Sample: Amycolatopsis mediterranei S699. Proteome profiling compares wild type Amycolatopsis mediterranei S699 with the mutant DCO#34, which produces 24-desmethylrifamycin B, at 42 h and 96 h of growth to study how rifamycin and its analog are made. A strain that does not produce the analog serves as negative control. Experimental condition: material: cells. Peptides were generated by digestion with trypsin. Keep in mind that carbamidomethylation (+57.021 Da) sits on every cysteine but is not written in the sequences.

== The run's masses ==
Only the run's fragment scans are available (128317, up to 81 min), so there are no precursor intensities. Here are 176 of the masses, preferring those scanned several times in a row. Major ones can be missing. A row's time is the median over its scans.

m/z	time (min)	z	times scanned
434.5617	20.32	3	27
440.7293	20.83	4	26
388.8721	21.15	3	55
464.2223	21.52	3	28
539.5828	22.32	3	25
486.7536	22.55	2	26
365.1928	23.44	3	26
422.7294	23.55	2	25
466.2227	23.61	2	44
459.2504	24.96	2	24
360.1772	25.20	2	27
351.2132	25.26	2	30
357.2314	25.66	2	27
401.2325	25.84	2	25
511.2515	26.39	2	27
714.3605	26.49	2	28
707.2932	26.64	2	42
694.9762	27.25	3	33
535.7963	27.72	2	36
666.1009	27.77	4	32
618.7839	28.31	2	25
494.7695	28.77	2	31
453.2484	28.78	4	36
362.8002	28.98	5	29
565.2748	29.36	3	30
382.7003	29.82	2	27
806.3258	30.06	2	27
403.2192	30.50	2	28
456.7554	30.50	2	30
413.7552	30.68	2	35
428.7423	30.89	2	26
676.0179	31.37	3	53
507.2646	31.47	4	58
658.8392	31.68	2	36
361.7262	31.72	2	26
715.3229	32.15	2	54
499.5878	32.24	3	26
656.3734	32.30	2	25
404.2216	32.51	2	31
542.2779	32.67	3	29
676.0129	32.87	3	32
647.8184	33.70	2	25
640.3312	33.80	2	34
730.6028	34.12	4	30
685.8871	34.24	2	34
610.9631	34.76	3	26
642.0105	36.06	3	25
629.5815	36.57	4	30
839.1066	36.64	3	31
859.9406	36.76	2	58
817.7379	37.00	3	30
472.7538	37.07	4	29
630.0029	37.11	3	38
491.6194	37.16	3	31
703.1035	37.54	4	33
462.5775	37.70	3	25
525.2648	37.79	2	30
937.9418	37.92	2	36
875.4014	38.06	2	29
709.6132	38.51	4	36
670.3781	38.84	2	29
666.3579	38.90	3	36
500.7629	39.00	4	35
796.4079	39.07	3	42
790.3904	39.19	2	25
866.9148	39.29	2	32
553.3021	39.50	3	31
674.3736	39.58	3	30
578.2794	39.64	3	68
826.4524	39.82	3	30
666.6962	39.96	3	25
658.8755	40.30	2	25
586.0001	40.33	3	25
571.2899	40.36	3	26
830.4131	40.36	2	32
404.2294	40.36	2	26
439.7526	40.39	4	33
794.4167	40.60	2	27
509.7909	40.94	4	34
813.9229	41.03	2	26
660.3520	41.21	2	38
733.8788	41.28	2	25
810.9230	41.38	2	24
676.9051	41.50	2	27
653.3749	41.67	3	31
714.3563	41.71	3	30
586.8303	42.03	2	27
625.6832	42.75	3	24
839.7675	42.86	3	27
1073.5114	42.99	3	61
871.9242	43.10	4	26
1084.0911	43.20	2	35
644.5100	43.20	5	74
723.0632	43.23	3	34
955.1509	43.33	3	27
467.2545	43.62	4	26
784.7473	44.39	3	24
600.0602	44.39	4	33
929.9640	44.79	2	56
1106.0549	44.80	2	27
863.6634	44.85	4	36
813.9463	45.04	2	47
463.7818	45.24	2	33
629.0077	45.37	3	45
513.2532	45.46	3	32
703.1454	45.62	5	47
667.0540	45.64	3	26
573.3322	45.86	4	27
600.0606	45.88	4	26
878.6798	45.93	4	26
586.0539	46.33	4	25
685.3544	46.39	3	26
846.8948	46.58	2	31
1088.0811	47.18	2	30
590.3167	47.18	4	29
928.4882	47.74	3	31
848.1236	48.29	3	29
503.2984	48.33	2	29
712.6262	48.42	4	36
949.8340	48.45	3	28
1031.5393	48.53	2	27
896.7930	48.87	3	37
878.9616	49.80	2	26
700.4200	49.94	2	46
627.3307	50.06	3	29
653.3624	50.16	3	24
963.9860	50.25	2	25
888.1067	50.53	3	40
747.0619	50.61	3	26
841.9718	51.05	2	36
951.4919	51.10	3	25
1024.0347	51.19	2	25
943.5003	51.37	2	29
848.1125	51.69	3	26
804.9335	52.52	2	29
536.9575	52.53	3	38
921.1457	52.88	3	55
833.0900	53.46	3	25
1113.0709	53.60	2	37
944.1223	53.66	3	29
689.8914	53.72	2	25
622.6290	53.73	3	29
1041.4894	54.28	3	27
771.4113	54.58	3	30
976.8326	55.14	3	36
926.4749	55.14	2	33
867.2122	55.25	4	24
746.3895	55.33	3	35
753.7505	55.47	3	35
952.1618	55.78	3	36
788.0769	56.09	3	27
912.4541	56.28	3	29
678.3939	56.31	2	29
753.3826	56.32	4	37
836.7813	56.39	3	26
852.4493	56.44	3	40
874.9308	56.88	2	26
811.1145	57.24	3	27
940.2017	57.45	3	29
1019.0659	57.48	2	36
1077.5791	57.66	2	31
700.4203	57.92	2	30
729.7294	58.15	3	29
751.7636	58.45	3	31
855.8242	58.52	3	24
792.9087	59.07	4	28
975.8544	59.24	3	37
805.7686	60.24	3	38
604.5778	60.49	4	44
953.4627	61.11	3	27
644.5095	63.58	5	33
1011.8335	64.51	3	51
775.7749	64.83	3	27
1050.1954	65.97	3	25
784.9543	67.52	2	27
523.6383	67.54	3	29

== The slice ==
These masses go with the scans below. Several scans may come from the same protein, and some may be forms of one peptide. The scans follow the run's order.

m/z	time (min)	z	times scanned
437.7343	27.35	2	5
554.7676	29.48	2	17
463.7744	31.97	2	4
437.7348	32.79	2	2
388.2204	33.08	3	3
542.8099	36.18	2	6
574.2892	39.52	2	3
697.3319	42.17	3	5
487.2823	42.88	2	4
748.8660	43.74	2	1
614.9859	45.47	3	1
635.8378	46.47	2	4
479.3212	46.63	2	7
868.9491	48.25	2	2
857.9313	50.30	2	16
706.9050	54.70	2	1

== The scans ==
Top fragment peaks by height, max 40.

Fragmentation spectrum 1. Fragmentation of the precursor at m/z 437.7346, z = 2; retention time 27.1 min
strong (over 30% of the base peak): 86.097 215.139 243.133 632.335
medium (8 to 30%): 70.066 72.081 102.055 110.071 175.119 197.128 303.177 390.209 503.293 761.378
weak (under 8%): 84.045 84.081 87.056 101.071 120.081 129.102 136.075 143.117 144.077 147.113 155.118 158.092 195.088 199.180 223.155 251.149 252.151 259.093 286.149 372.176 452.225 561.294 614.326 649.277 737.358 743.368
Labelled peaks:
- y1, 175.119
- y3, 303.177
- y4, 390.209
- y5, 503.293
- y5++, 252.151
- y6, 632.335
- y7, 761.378
- b2, 243.133
- b3, 372.176
- y1-NH3, 158.092
- y3-NH3, 286.149
- y6-H2O, 614.326
- y7-H2O, 743.368
- a2, 215.139
- int EE, 259.093
- imm E-H2O, 84.045
- imm L/I, 86.097
- imm E, 102.055
Possible sequences:
1. LEELSGAR (prob. 0.99)
Protein: Adenylosuccinate synthetase (purA, A0A9R0P7S3)

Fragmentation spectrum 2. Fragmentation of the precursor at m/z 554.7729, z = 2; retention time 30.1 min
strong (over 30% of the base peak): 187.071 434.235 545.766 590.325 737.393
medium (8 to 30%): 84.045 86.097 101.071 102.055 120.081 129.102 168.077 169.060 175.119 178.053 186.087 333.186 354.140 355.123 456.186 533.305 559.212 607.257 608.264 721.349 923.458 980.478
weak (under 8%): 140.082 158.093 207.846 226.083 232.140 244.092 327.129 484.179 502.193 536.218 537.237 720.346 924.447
Labelled peaks:
- y1, 175.119
- y2, 232.140
- y3, 333.186
- y4, 434.235
- y5, 533.305
- y6, 590.325
- y7, 737.393
- y9, 923.458
- y10, 980.478
- b2, 186.087
- b2-H2O, 168.077
- b2-NH3, 169.060
- b3-NH3, 226.083
- b4-H2O, 354.140
- b4-NH3, 355.123
- b5-NH3, 502.193
- b6-NH3, 559.212
- a1, 101.071
- a2, 158.093
- prec-H2O++, 545.766
- int GE, 187.071
- int GGE, 244.092
- imm E-H2O, 84.045
- imm E, 102.055
- imm F, 120.081
Possible sequences:
1. QGGEFGVTTGR (prob. 0.99)
Protein: Adenylosuccinate synthetase (purA, A0A9R0P7S3)

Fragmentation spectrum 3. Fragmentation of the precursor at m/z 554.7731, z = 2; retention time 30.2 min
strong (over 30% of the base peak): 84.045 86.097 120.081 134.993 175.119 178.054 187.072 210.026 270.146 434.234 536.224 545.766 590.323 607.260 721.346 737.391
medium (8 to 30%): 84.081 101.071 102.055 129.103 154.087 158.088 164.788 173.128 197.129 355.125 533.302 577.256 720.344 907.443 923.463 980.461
Same precursor as scan 2 and at about the same time. Recurring here: that scan's y1, y4, y5, y6, y7 and y9.
Labelled peaks:
- y1, 175.119
- y4, 434.234
- y5, 533.302
- y6, 590.323
- y7, 737.391
- y9, 923.463
- b4-NH3, 355.125
- a1, 101.071
- prec-H2O++, 545.766
- int GE, 187.072
- imm E-H2O, 84.045
- imm E, 102.055
- imm F, 120.081
Possible sequences:
1. QGGEFGVTTGR (prob. 0.99)
Protein: Adenylosuccinate synthetase (purA, A0A9R0P7S3)

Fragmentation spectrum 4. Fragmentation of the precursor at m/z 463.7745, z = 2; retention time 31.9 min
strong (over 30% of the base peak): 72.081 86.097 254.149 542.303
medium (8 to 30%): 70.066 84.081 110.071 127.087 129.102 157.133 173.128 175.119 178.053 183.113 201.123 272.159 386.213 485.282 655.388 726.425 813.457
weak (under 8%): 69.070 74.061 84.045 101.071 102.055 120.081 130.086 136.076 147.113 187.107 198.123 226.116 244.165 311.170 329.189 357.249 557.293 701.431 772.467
Labelled peaks:
- y1, 175.119
- y3, 329.189
- y4, 386.213
- y5, 485.282
- y6, 542.303
- y7, 655.388
- y8, 726.425
- y9, 813.457
- b2, 201.123
- b3, 272.159
- b2-H2O, 183.113
- b3-H2O, 254.149
- a2, 173.128
- a3, 244.165
- int GVGP, 311.170
- imm P, 70.066
- imm V, 72.081
- imm L/I, 86.097
Possible sequences:
1. ISAIGVGPGR (prob. 0.99)
Protein: Adenylosuccinate synthetase (purA, A0A9R0P7S3)

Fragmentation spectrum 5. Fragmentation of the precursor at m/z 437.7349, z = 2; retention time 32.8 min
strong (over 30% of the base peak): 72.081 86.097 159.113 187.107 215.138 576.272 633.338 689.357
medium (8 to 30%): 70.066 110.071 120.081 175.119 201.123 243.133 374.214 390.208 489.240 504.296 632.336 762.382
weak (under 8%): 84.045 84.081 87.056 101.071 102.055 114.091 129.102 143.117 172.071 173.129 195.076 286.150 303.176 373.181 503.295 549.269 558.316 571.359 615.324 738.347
Same precursor as scan 1, but 6 min later. The peaks in common include scan 1's b2, y1, y3, y4, y5 and y6.
Labelled peaks:
- y1, 175.119
- y3, 303.176
- y4, 390.208
- y5, 503.295
- y6, 632.336
- b2, 243.133
- y3-NH3, 286.150
- y4-NH3, 373.181
- a2, 215.138
- imm E-H2O, 84.045
- imm L/I, 86.097
- imm E, 102.055
Possible sequences:
1. LEELSGAR (prob. 0.99)
Protein: Adenylosuccinate synthetase (purA, A0A9R0P7S3)

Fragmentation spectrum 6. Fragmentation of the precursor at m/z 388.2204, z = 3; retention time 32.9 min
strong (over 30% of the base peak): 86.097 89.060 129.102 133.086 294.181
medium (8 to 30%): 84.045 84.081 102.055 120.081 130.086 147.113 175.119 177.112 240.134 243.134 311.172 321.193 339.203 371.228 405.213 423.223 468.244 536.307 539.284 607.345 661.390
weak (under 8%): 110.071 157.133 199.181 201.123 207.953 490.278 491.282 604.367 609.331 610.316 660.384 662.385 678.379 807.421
Labelled peaks:
- y1, 147.113
- y2, 294.181
- y3, 423.223
- y4, 536.307
- y5, 607.345
- y6, 678.379
- y7, 807.421
- y1-H2O, 129.102
- y1-NH3, 130.086
- y3-H2O, 405.213
- b2-NH3, 240.134
- b2-H2O++, 120.081
- b3-NH3, 339.203
- b4-NH3, 468.244
- b5-NH3, 539.284
- b6-H2O, 609.331
- b6-NH3, 610.316
- int LE, 243.134
- imm E-H2O, 84.045
- imm K-NH3, 84.081
- imm L/I, 86.097
- imm E, 102.055
Possible sequences:
1. QKVEAALEFK (prob. 0.99)
Protein: Adenylosuccinate synthetase (purA, A0A9R0P7S3)

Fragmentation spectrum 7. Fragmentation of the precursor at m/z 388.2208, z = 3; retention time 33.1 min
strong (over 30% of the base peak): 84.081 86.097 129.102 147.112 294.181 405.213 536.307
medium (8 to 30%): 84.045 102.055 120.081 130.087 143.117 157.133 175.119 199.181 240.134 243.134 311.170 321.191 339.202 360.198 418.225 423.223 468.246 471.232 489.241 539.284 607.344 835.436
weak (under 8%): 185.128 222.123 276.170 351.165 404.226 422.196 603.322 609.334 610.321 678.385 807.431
The same precursor as scan 6 and at about the same time. Shared peaks include that scan's y1, y2, y3, y4, y5, y6 and y7.
Labelled peaks:
- y1, 147.112
- y2, 294.181
- y3, 423.223
- y4, 536.307
- y5, 607.344
- y6, 678.385
- y7, 807.431
- y1-H2O, 129.102
- y1-NH3, 130.087
- y2-H2O, 276.170
- y3-H2O, 405.213
- b2-NH3, 240.134
- b2-H2O++, 120.081
- b3-NH3, 339.202
- b4-NH3, 468.246
- b5-NH3, 539.284
- b6-H2O, 609.334
- b6-NH3, 610.321
- int AL-CO, 157.133
- int AL, 185.128
- int LE, 243.134
- imm E-H2O, 84.045
- imm K-NH3, 84.081
- imm L/I, 86.097
- imm E, 102.055
Possible sequences:
1. QKVEAALEFK (prob. 0.99)
Protein: Adenylosuccinate synthetase (purA, A0A9R0P7S3)

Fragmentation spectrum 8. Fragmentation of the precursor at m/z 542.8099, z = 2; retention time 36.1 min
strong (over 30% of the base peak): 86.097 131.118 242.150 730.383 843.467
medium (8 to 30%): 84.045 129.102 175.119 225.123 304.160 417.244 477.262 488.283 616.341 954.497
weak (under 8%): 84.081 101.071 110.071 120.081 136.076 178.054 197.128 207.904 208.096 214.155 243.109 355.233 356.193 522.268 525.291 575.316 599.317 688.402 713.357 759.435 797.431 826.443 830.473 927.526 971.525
Labelled peaks:
- y1, 175.119
- y2, 304.160
- y3, 417.244
- y4, 488.283
- y5, 616.341
- y6, 730.383
- y7, 843.467
- y8, 971.525
- b2, 242.150
- b3, 355.233
- y5-NH3, 599.317
- y6-NH3, 713.357
- y7-NH3, 826.443
- y8-NH3, 954.497
- y8-H2O++, 477.262
- b2-NH3, 225.123
- a2, 214.155
- int NQ, 243.109
- int QLN, 356.193
- imm E-H2O, 84.045
- imm L/I, 86.097
- imm Q, 101.071
Possible sequences:
1. LQLNQALER (prob. 0.99)
Protein: Adenylosuccinate synthetase (purA, A0A9R0P7S3)

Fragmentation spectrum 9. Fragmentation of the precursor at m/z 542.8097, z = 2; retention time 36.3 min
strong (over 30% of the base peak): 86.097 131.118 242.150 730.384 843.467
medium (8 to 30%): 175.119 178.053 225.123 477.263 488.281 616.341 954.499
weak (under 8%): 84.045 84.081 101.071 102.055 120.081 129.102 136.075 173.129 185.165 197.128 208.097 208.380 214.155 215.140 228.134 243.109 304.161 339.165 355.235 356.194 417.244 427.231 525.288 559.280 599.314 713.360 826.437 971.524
The same precursor as scan 8 and at about the same time. Shared peaks include that scan's y1, y2, y3, y4, y5, y6, y7 and y8.
Labelled peaks:
- y1, 175.119
- y2, 304.161
- y3, 417.244
- y4, 488.281
- y5, 616.341
- y6, 730.384
- y7, 843.467
- y8, 971.524
- b2, 242.150
- b3, 355.235
- y5-NH3, 599.314
- y6-NH3, 713.360
- y7-NH3, 826.437
- y8-NH3, 954.499
- y8-H2O++, 477.263
- b2-NH3, 225.123
- a2, 214.155
- int LN, 228.134
- int NQ, 243.109
- int QLN, 356.194
- int LNQA, 427.231
- imm E-H2O, 84.045
- imm L/I, 86.097
- imm Q, 101.071
- imm E, 102.055
Possible sequences:
1. LQLNQALER (prob. 0.99)
Protein: Adenylosuccinate synthetase (purA, A0A9R0P7S3)

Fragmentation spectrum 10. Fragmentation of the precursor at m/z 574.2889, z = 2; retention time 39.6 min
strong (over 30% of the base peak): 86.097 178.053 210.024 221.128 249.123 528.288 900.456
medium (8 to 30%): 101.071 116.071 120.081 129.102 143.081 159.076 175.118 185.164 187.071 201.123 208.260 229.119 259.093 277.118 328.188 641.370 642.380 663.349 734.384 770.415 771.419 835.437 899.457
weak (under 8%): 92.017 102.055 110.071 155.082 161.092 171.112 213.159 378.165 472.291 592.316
Labelled peaks:
- y1, 175.118
- y5, 528.288
- y6, 641.370
- y7, 770.415
- y8, 899.457
- b2, 249.123
- b3, 378.165
- a2, 221.128
- int EE, 259.093
- int FE, 277.118
- imm L/I, 86.097
- imm E, 102.055
- imm F, 120.081
Possible sequences:
1. TFEELPANAR (prob. 0.99)
Protein: Adenylosuccinate synthetase (purA, A0A9R0P7S3)

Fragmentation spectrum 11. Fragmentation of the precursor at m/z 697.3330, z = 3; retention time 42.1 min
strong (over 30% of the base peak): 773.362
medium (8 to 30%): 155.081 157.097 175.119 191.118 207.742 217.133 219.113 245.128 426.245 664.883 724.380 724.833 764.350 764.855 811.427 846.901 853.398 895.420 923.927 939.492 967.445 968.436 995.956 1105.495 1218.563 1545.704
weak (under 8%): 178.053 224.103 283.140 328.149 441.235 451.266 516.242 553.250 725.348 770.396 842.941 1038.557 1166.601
Labelled peaks:
- y1, 175.119
- y3, 451.266
- y7, 853.398
- y8, 968.436
- y9, 1105.495
- y9++, 553.250
- y10, 1218.563
- y12++, 724.833
- y13, 1545.704
- y13++, 773.362
- y14++, 846.901
- y15++, 895.420
- y16++, 923.927
- y17++, 967.445
- y18++, 995.956
- b2, 157.097
- y13-H2O++, 764.350
- y13-NH3++, 764.855
- b4-H2O, 283.140
- b8-H2O, 725.348
- int GP, 155.081
- int PF-CO, 217.133
- int PF, 245.128
- int PTE, 328.149
- int PTEL, 441.235
Possible sequences:
1. VGSGPFPTELHDESGEYLR (prob. 0.99)
Protein: Adenylosuccinate synthetase (purA, A0A9R0P7S3)

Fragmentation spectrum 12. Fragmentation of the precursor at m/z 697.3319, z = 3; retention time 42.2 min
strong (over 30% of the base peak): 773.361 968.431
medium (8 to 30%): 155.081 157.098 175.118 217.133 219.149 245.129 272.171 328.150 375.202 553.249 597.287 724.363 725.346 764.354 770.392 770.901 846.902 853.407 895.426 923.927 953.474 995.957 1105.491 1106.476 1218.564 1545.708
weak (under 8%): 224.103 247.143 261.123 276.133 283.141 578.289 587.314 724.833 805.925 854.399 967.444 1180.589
The same precursor as scan 11 and at about the same time. Recurring here: scan 11's y12++, y13, y13++, y14++, y15++, y16++, y17++ and y18++.
Labelled peaks:
- y1, 175.118
- y6, 724.363
- y7, 853.407
- y8, 968.431
- y9, 1105.491
- y9++, 553.249
- y10, 1218.564
- y12++, 724.833
- y13, 1545.708
- y13++, 773.361
- y14++, 846.902
- y15++, 895.426
- y16++, 923.927
- y17++, 967.444
- y18++, 995.957
- b2, 157.098
- y13-H2O++, 764.354
- b4-H2O, 283.141
- b9-H2O, 854.399
- int GP, 155.081
- int PF-CO, 217.133
- int PF, 245.129
- int PTE, 328.150
- int PTELH, 578.289
Possible sequences:
1. VGSGPFPTELHDESGEYLR (prob. 0.99)
Protein: Adenylosuccinate synthetase (purA, A0A9R0P7S3)

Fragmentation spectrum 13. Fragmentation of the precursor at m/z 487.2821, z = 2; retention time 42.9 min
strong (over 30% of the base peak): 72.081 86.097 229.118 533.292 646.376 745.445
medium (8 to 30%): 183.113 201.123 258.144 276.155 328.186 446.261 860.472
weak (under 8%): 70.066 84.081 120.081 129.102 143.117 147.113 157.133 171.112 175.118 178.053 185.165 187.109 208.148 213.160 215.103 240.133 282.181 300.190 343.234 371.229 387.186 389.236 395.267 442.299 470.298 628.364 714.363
Labelled peaks:
- y1, 147.113
- y2, 276.155
- y3, 389.236
- y4, 446.261
- y5, 533.292
- y6, 646.376
- y7, 745.445
- y8, 860.472
- b2, 229.118
- b3, 328.186
- y1-H2O, 129.102
- y2-H2O, 258.144
- y3-H2O, 371.229
- y6-H2O, 628.364
- a2, 201.123
- a3, 300.190
- int GL-CO, 143.117
- int GL, 171.112
- int VL-CO, 185.165
- int DV-CO, 187.109
- int VL, 213.160
- int DV, 215.103
- int SGLE, 387.186
- imm V, 72.081
- imm K-NH3, 84.081
- imm L/I, 86.097
Possible sequences:
1. LDVLSGLEK (prob. 0.99)
Protein: Adenylosuccinate synthetase (purA, A0A9R0P7S3)

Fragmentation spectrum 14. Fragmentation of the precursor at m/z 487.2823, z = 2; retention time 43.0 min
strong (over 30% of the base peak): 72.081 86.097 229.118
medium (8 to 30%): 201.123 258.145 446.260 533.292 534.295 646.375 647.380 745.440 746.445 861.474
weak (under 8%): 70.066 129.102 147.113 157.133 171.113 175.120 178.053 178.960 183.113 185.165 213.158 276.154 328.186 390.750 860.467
The same precursor as scan 13 and at about the same time. The peaks in common include scan 13's b3, y1, y2, y4, y5, y6, y7 and y8.
Labelled peaks:
- y1, 147.113
- y2, 276.154
- y4, 446.260
- y5, 533.292
- y6, 646.375
- y7, 745.440
- y8, 860.467
- b2, 229.118
- b3, 328.186
- y1-H2O, 129.102
- y2-H2O, 258.145
- a2, 201.123
- int GL, 171.113
- int VL-CO, 185.165
- int VL, 213.158
- imm V, 72.081
- imm L/I, 86.097
Possible sequences:
1. LDVLSGLEK (prob. 0.99)
Protein: Adenylosuccinate synthetase (purA, A0A9R0P7S3)

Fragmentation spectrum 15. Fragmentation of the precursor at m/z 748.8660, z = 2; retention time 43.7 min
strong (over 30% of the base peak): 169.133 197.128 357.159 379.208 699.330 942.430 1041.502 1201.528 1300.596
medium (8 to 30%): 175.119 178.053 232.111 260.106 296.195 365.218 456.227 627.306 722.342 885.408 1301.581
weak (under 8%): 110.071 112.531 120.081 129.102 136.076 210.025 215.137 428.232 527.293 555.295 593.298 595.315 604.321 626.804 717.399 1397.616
Labelled peaks:
- y1, 175.119
- y3, 379.208
- y5, 593.298
- y6, 722.342
- y7, 885.408
- y8, 942.430
- y9, 1041.502
- y10, 1201.528
- y11, 1300.596
- y12++, 699.330
- b2, 197.128
- b3, 296.195
- b4, 456.227
- b5, 555.295
- a2, 169.133
- a4, 428.232
- int VC-CO, 232.111
- int VC, 260.106
- int PVC, 357.159
- imm F, 120.081
- imm Y, 136.076
Possible sequences:
1. VPVCVGYEVDGFR (prob. 0.99)
Protein: Adenylosuccinate synthetase (purA, A0A9R0P7S3)

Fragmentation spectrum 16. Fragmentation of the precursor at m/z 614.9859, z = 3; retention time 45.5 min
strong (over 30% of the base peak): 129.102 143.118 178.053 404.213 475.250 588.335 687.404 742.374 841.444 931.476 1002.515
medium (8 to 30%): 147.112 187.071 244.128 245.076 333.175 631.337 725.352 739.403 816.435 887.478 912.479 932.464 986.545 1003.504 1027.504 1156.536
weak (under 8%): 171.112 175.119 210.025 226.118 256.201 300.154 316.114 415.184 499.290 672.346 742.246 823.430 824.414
Labelled peaks:
- y1, 147.112
- y3, 333.175
- y4, 404.213
- y5, 475.250
- y6, 588.335
- y7, 687.404
- y8, 816.435
- y9, 931.476
- y10, 1002.515
- b5, 499.290
- b7, 742.374
- b8, 841.444
- b9, 912.479
- b10, 1027.504
- b11, 1156.536
- y1-H2O, 129.102
- b7-NH3, 725.352
- b8-H2O, 823.430
- b8-NH3, 824.414
- int VA-CO, 143.118
- int VA, 171.112
- int DA, 187.071
- int DE, 245.076
- int ALD, 300.154
- int ADE, 316.114
- int LDAD, 415.184
Possible sequences:
1. KALDADQVADEVLAAGEK (prob. 0.99)
Protein: Adenylosuccinate synthetase (purA, A0A9R0P7S3)

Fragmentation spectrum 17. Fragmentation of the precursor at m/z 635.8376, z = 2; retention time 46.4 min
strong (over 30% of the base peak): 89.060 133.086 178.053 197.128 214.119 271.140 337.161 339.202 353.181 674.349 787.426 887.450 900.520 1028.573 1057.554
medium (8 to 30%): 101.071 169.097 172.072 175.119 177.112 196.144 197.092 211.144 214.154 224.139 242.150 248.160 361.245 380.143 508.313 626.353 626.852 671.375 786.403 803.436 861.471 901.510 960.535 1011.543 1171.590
Labelled peaks:
- y2, 248.160
- y3, 361.245
- y4, 508.313
- y5, 671.375
- y6, 786.403
- y7, 887.450
- y9, 1057.554
- y10, 1171.590
- b2, 214.119
- b3, 271.140
- b2-NH3, 197.092
- int TDY, 380.143
Possible sequences:
1. VNGITDYFLTK (prob. 0.99)
Protein: Adenylosuccinate synthetase (purA, A0A9R0P7S3)
Probable co-eluting peptide: QLQLIEQLER (2+), giving y1 175.119, b2 242.150, y5 674.349, y6 787.426, y7 900.520, y8 1028.573

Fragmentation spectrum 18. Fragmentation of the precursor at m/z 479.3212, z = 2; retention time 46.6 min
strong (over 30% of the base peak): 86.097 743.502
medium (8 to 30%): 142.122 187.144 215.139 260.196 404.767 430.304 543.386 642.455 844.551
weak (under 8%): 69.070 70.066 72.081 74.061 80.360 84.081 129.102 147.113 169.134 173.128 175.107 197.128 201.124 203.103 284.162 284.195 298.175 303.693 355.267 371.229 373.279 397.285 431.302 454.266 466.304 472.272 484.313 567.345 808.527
Labelled peaks:
- y1, 147.113
- y2, 260.196
- y3, 373.279
- y4, 430.304
- y5, 543.386
- y6, 642.455
- y7, 743.502
- y8, 844.551
- b2, 215.139
- y1-H2O, 129.102
- y3-H2O, 355.267
- b2-H2O, 197.128
- b3-H2O, 298.175
- b6-H2O, 567.345
- a2, 187.144
- int TV-CO, 173.128
- int TT-CO, 175.107
- int TV, 201.124
- int TT, 203.103
- int LGI, 284.195
- int TVLG, 371.229
- imm V, 72.081
- imm T, 74.061
- imm K-NH3, 84.081
- imm L/I, 86.097
Possible sequences:
1. ITTVLGILK (prob. 0.99)
Protein: Adenylosuccinate synthetase (purA, A0A9R0P7S3)

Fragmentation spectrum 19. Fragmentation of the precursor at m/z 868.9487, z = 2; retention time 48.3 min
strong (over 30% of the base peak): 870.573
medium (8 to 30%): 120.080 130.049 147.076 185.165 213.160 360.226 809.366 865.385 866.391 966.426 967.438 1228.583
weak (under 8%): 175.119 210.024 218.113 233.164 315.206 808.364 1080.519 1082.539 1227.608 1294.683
Labelled peaks: none made
Possible sequences: unknown

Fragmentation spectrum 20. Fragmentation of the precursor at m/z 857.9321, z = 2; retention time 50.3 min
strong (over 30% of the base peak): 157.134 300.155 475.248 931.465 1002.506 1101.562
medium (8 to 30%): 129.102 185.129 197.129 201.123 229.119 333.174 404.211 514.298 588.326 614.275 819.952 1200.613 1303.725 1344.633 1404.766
Against scan 16, this peptide measures about 128.09 Da lighter. The peaks in common include scan 16's y3, y4, y5, y6, y9 and y10. Shifted by that mass: scan 16's b7 to 614.275 (b6 here).
Labelled peaks:
- y3, 333.174
- y4, 404.211
- y5, 475.248
- y6, 588.326
- y9, 931.465
- y10, 1002.506
- y11, 1101.562
- y13, 1344.633
- b2, 185.129
- b3, 300.155
- b6, 614.275
- y1-H2O, 129.102
- a2, 157.134
- int LD-CO, 201.123
- int LD, 229.119
Possible sequences:
1. ALDADQVADEVLAAGEK (prob. 0.99)
Protein: Adenylosuccinate synthetase (purA, A0A9R0P7S3)

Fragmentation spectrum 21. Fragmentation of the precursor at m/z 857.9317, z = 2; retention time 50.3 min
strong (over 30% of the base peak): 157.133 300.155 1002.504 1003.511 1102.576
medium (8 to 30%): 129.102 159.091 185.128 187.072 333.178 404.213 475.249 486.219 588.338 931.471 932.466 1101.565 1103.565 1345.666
The same precursor as scan 20 and at about the same time. Recurring here: that scan's b3, y3, y4, y5, y6, y9, y10 and y11.
Labelled peaks:
- y3, 333.178
- y4, 404.213
- y5, 475.249
- y6, 588.338
- y9, 931.471
- y10, 1002.504
- y11, 1101.565
- b2, 185.128
- b3, 300.155
- b5, 486.219
- y1-H2O, 129.102
- a2, 157.133
- int DA, 187.072
Possible sequences:
1. ALDADQVADEVLAAGEK (prob. 0.99)
Protein: Adenylosuccinate synthetase (purA, A0A9R0P7S3)

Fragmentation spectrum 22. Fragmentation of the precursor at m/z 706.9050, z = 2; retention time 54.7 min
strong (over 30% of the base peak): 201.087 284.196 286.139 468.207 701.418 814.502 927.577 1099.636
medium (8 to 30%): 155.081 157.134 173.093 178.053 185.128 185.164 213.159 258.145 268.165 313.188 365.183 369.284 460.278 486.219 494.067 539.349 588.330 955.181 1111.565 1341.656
Labelled peaks: none made
Possible sequences: unassigned

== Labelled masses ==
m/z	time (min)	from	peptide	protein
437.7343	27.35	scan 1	LEELSGAR	purA
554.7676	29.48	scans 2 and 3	QGGEFGVTTGR	purA
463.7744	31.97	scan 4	ISAIGVGPGR	purA
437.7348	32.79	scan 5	LEELSGAR	purA
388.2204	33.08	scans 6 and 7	QKVEAALEFK	purA
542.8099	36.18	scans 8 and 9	LQLNQALER	purA
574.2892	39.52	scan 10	TFEELPANAR	purA
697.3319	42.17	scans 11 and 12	VGSGPFPTELHDESGEYLR	purA
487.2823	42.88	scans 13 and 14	LDVLSGLEK	purA
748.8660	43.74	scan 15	VPVCVGYEVDGFR	purA
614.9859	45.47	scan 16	KALDADQVADEVLAAGEK	purA
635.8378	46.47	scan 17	VNGITDYFLTK	purA
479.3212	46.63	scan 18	ITTVLGILK	purA
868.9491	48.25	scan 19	unlabelled	-
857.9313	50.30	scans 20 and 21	ALDADQVADEVLAAGEK	purA
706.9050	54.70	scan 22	unlabelled	-

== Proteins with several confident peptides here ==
- Scans 1, 2, 3, 4, 5, 6, 7, 8, 9, 10, 11, 12, 13, 14, 15, 16, 17, 18, 20 and 21: 13 peptides of Adenylosuccinate synthetase (purA, A0A9R0P7S3). These scans cover residues 159-168, 179-196, 206-214, 259-267, 273-291, 293-303, 321-353, 386-395 and 401-418 of its 428 residues.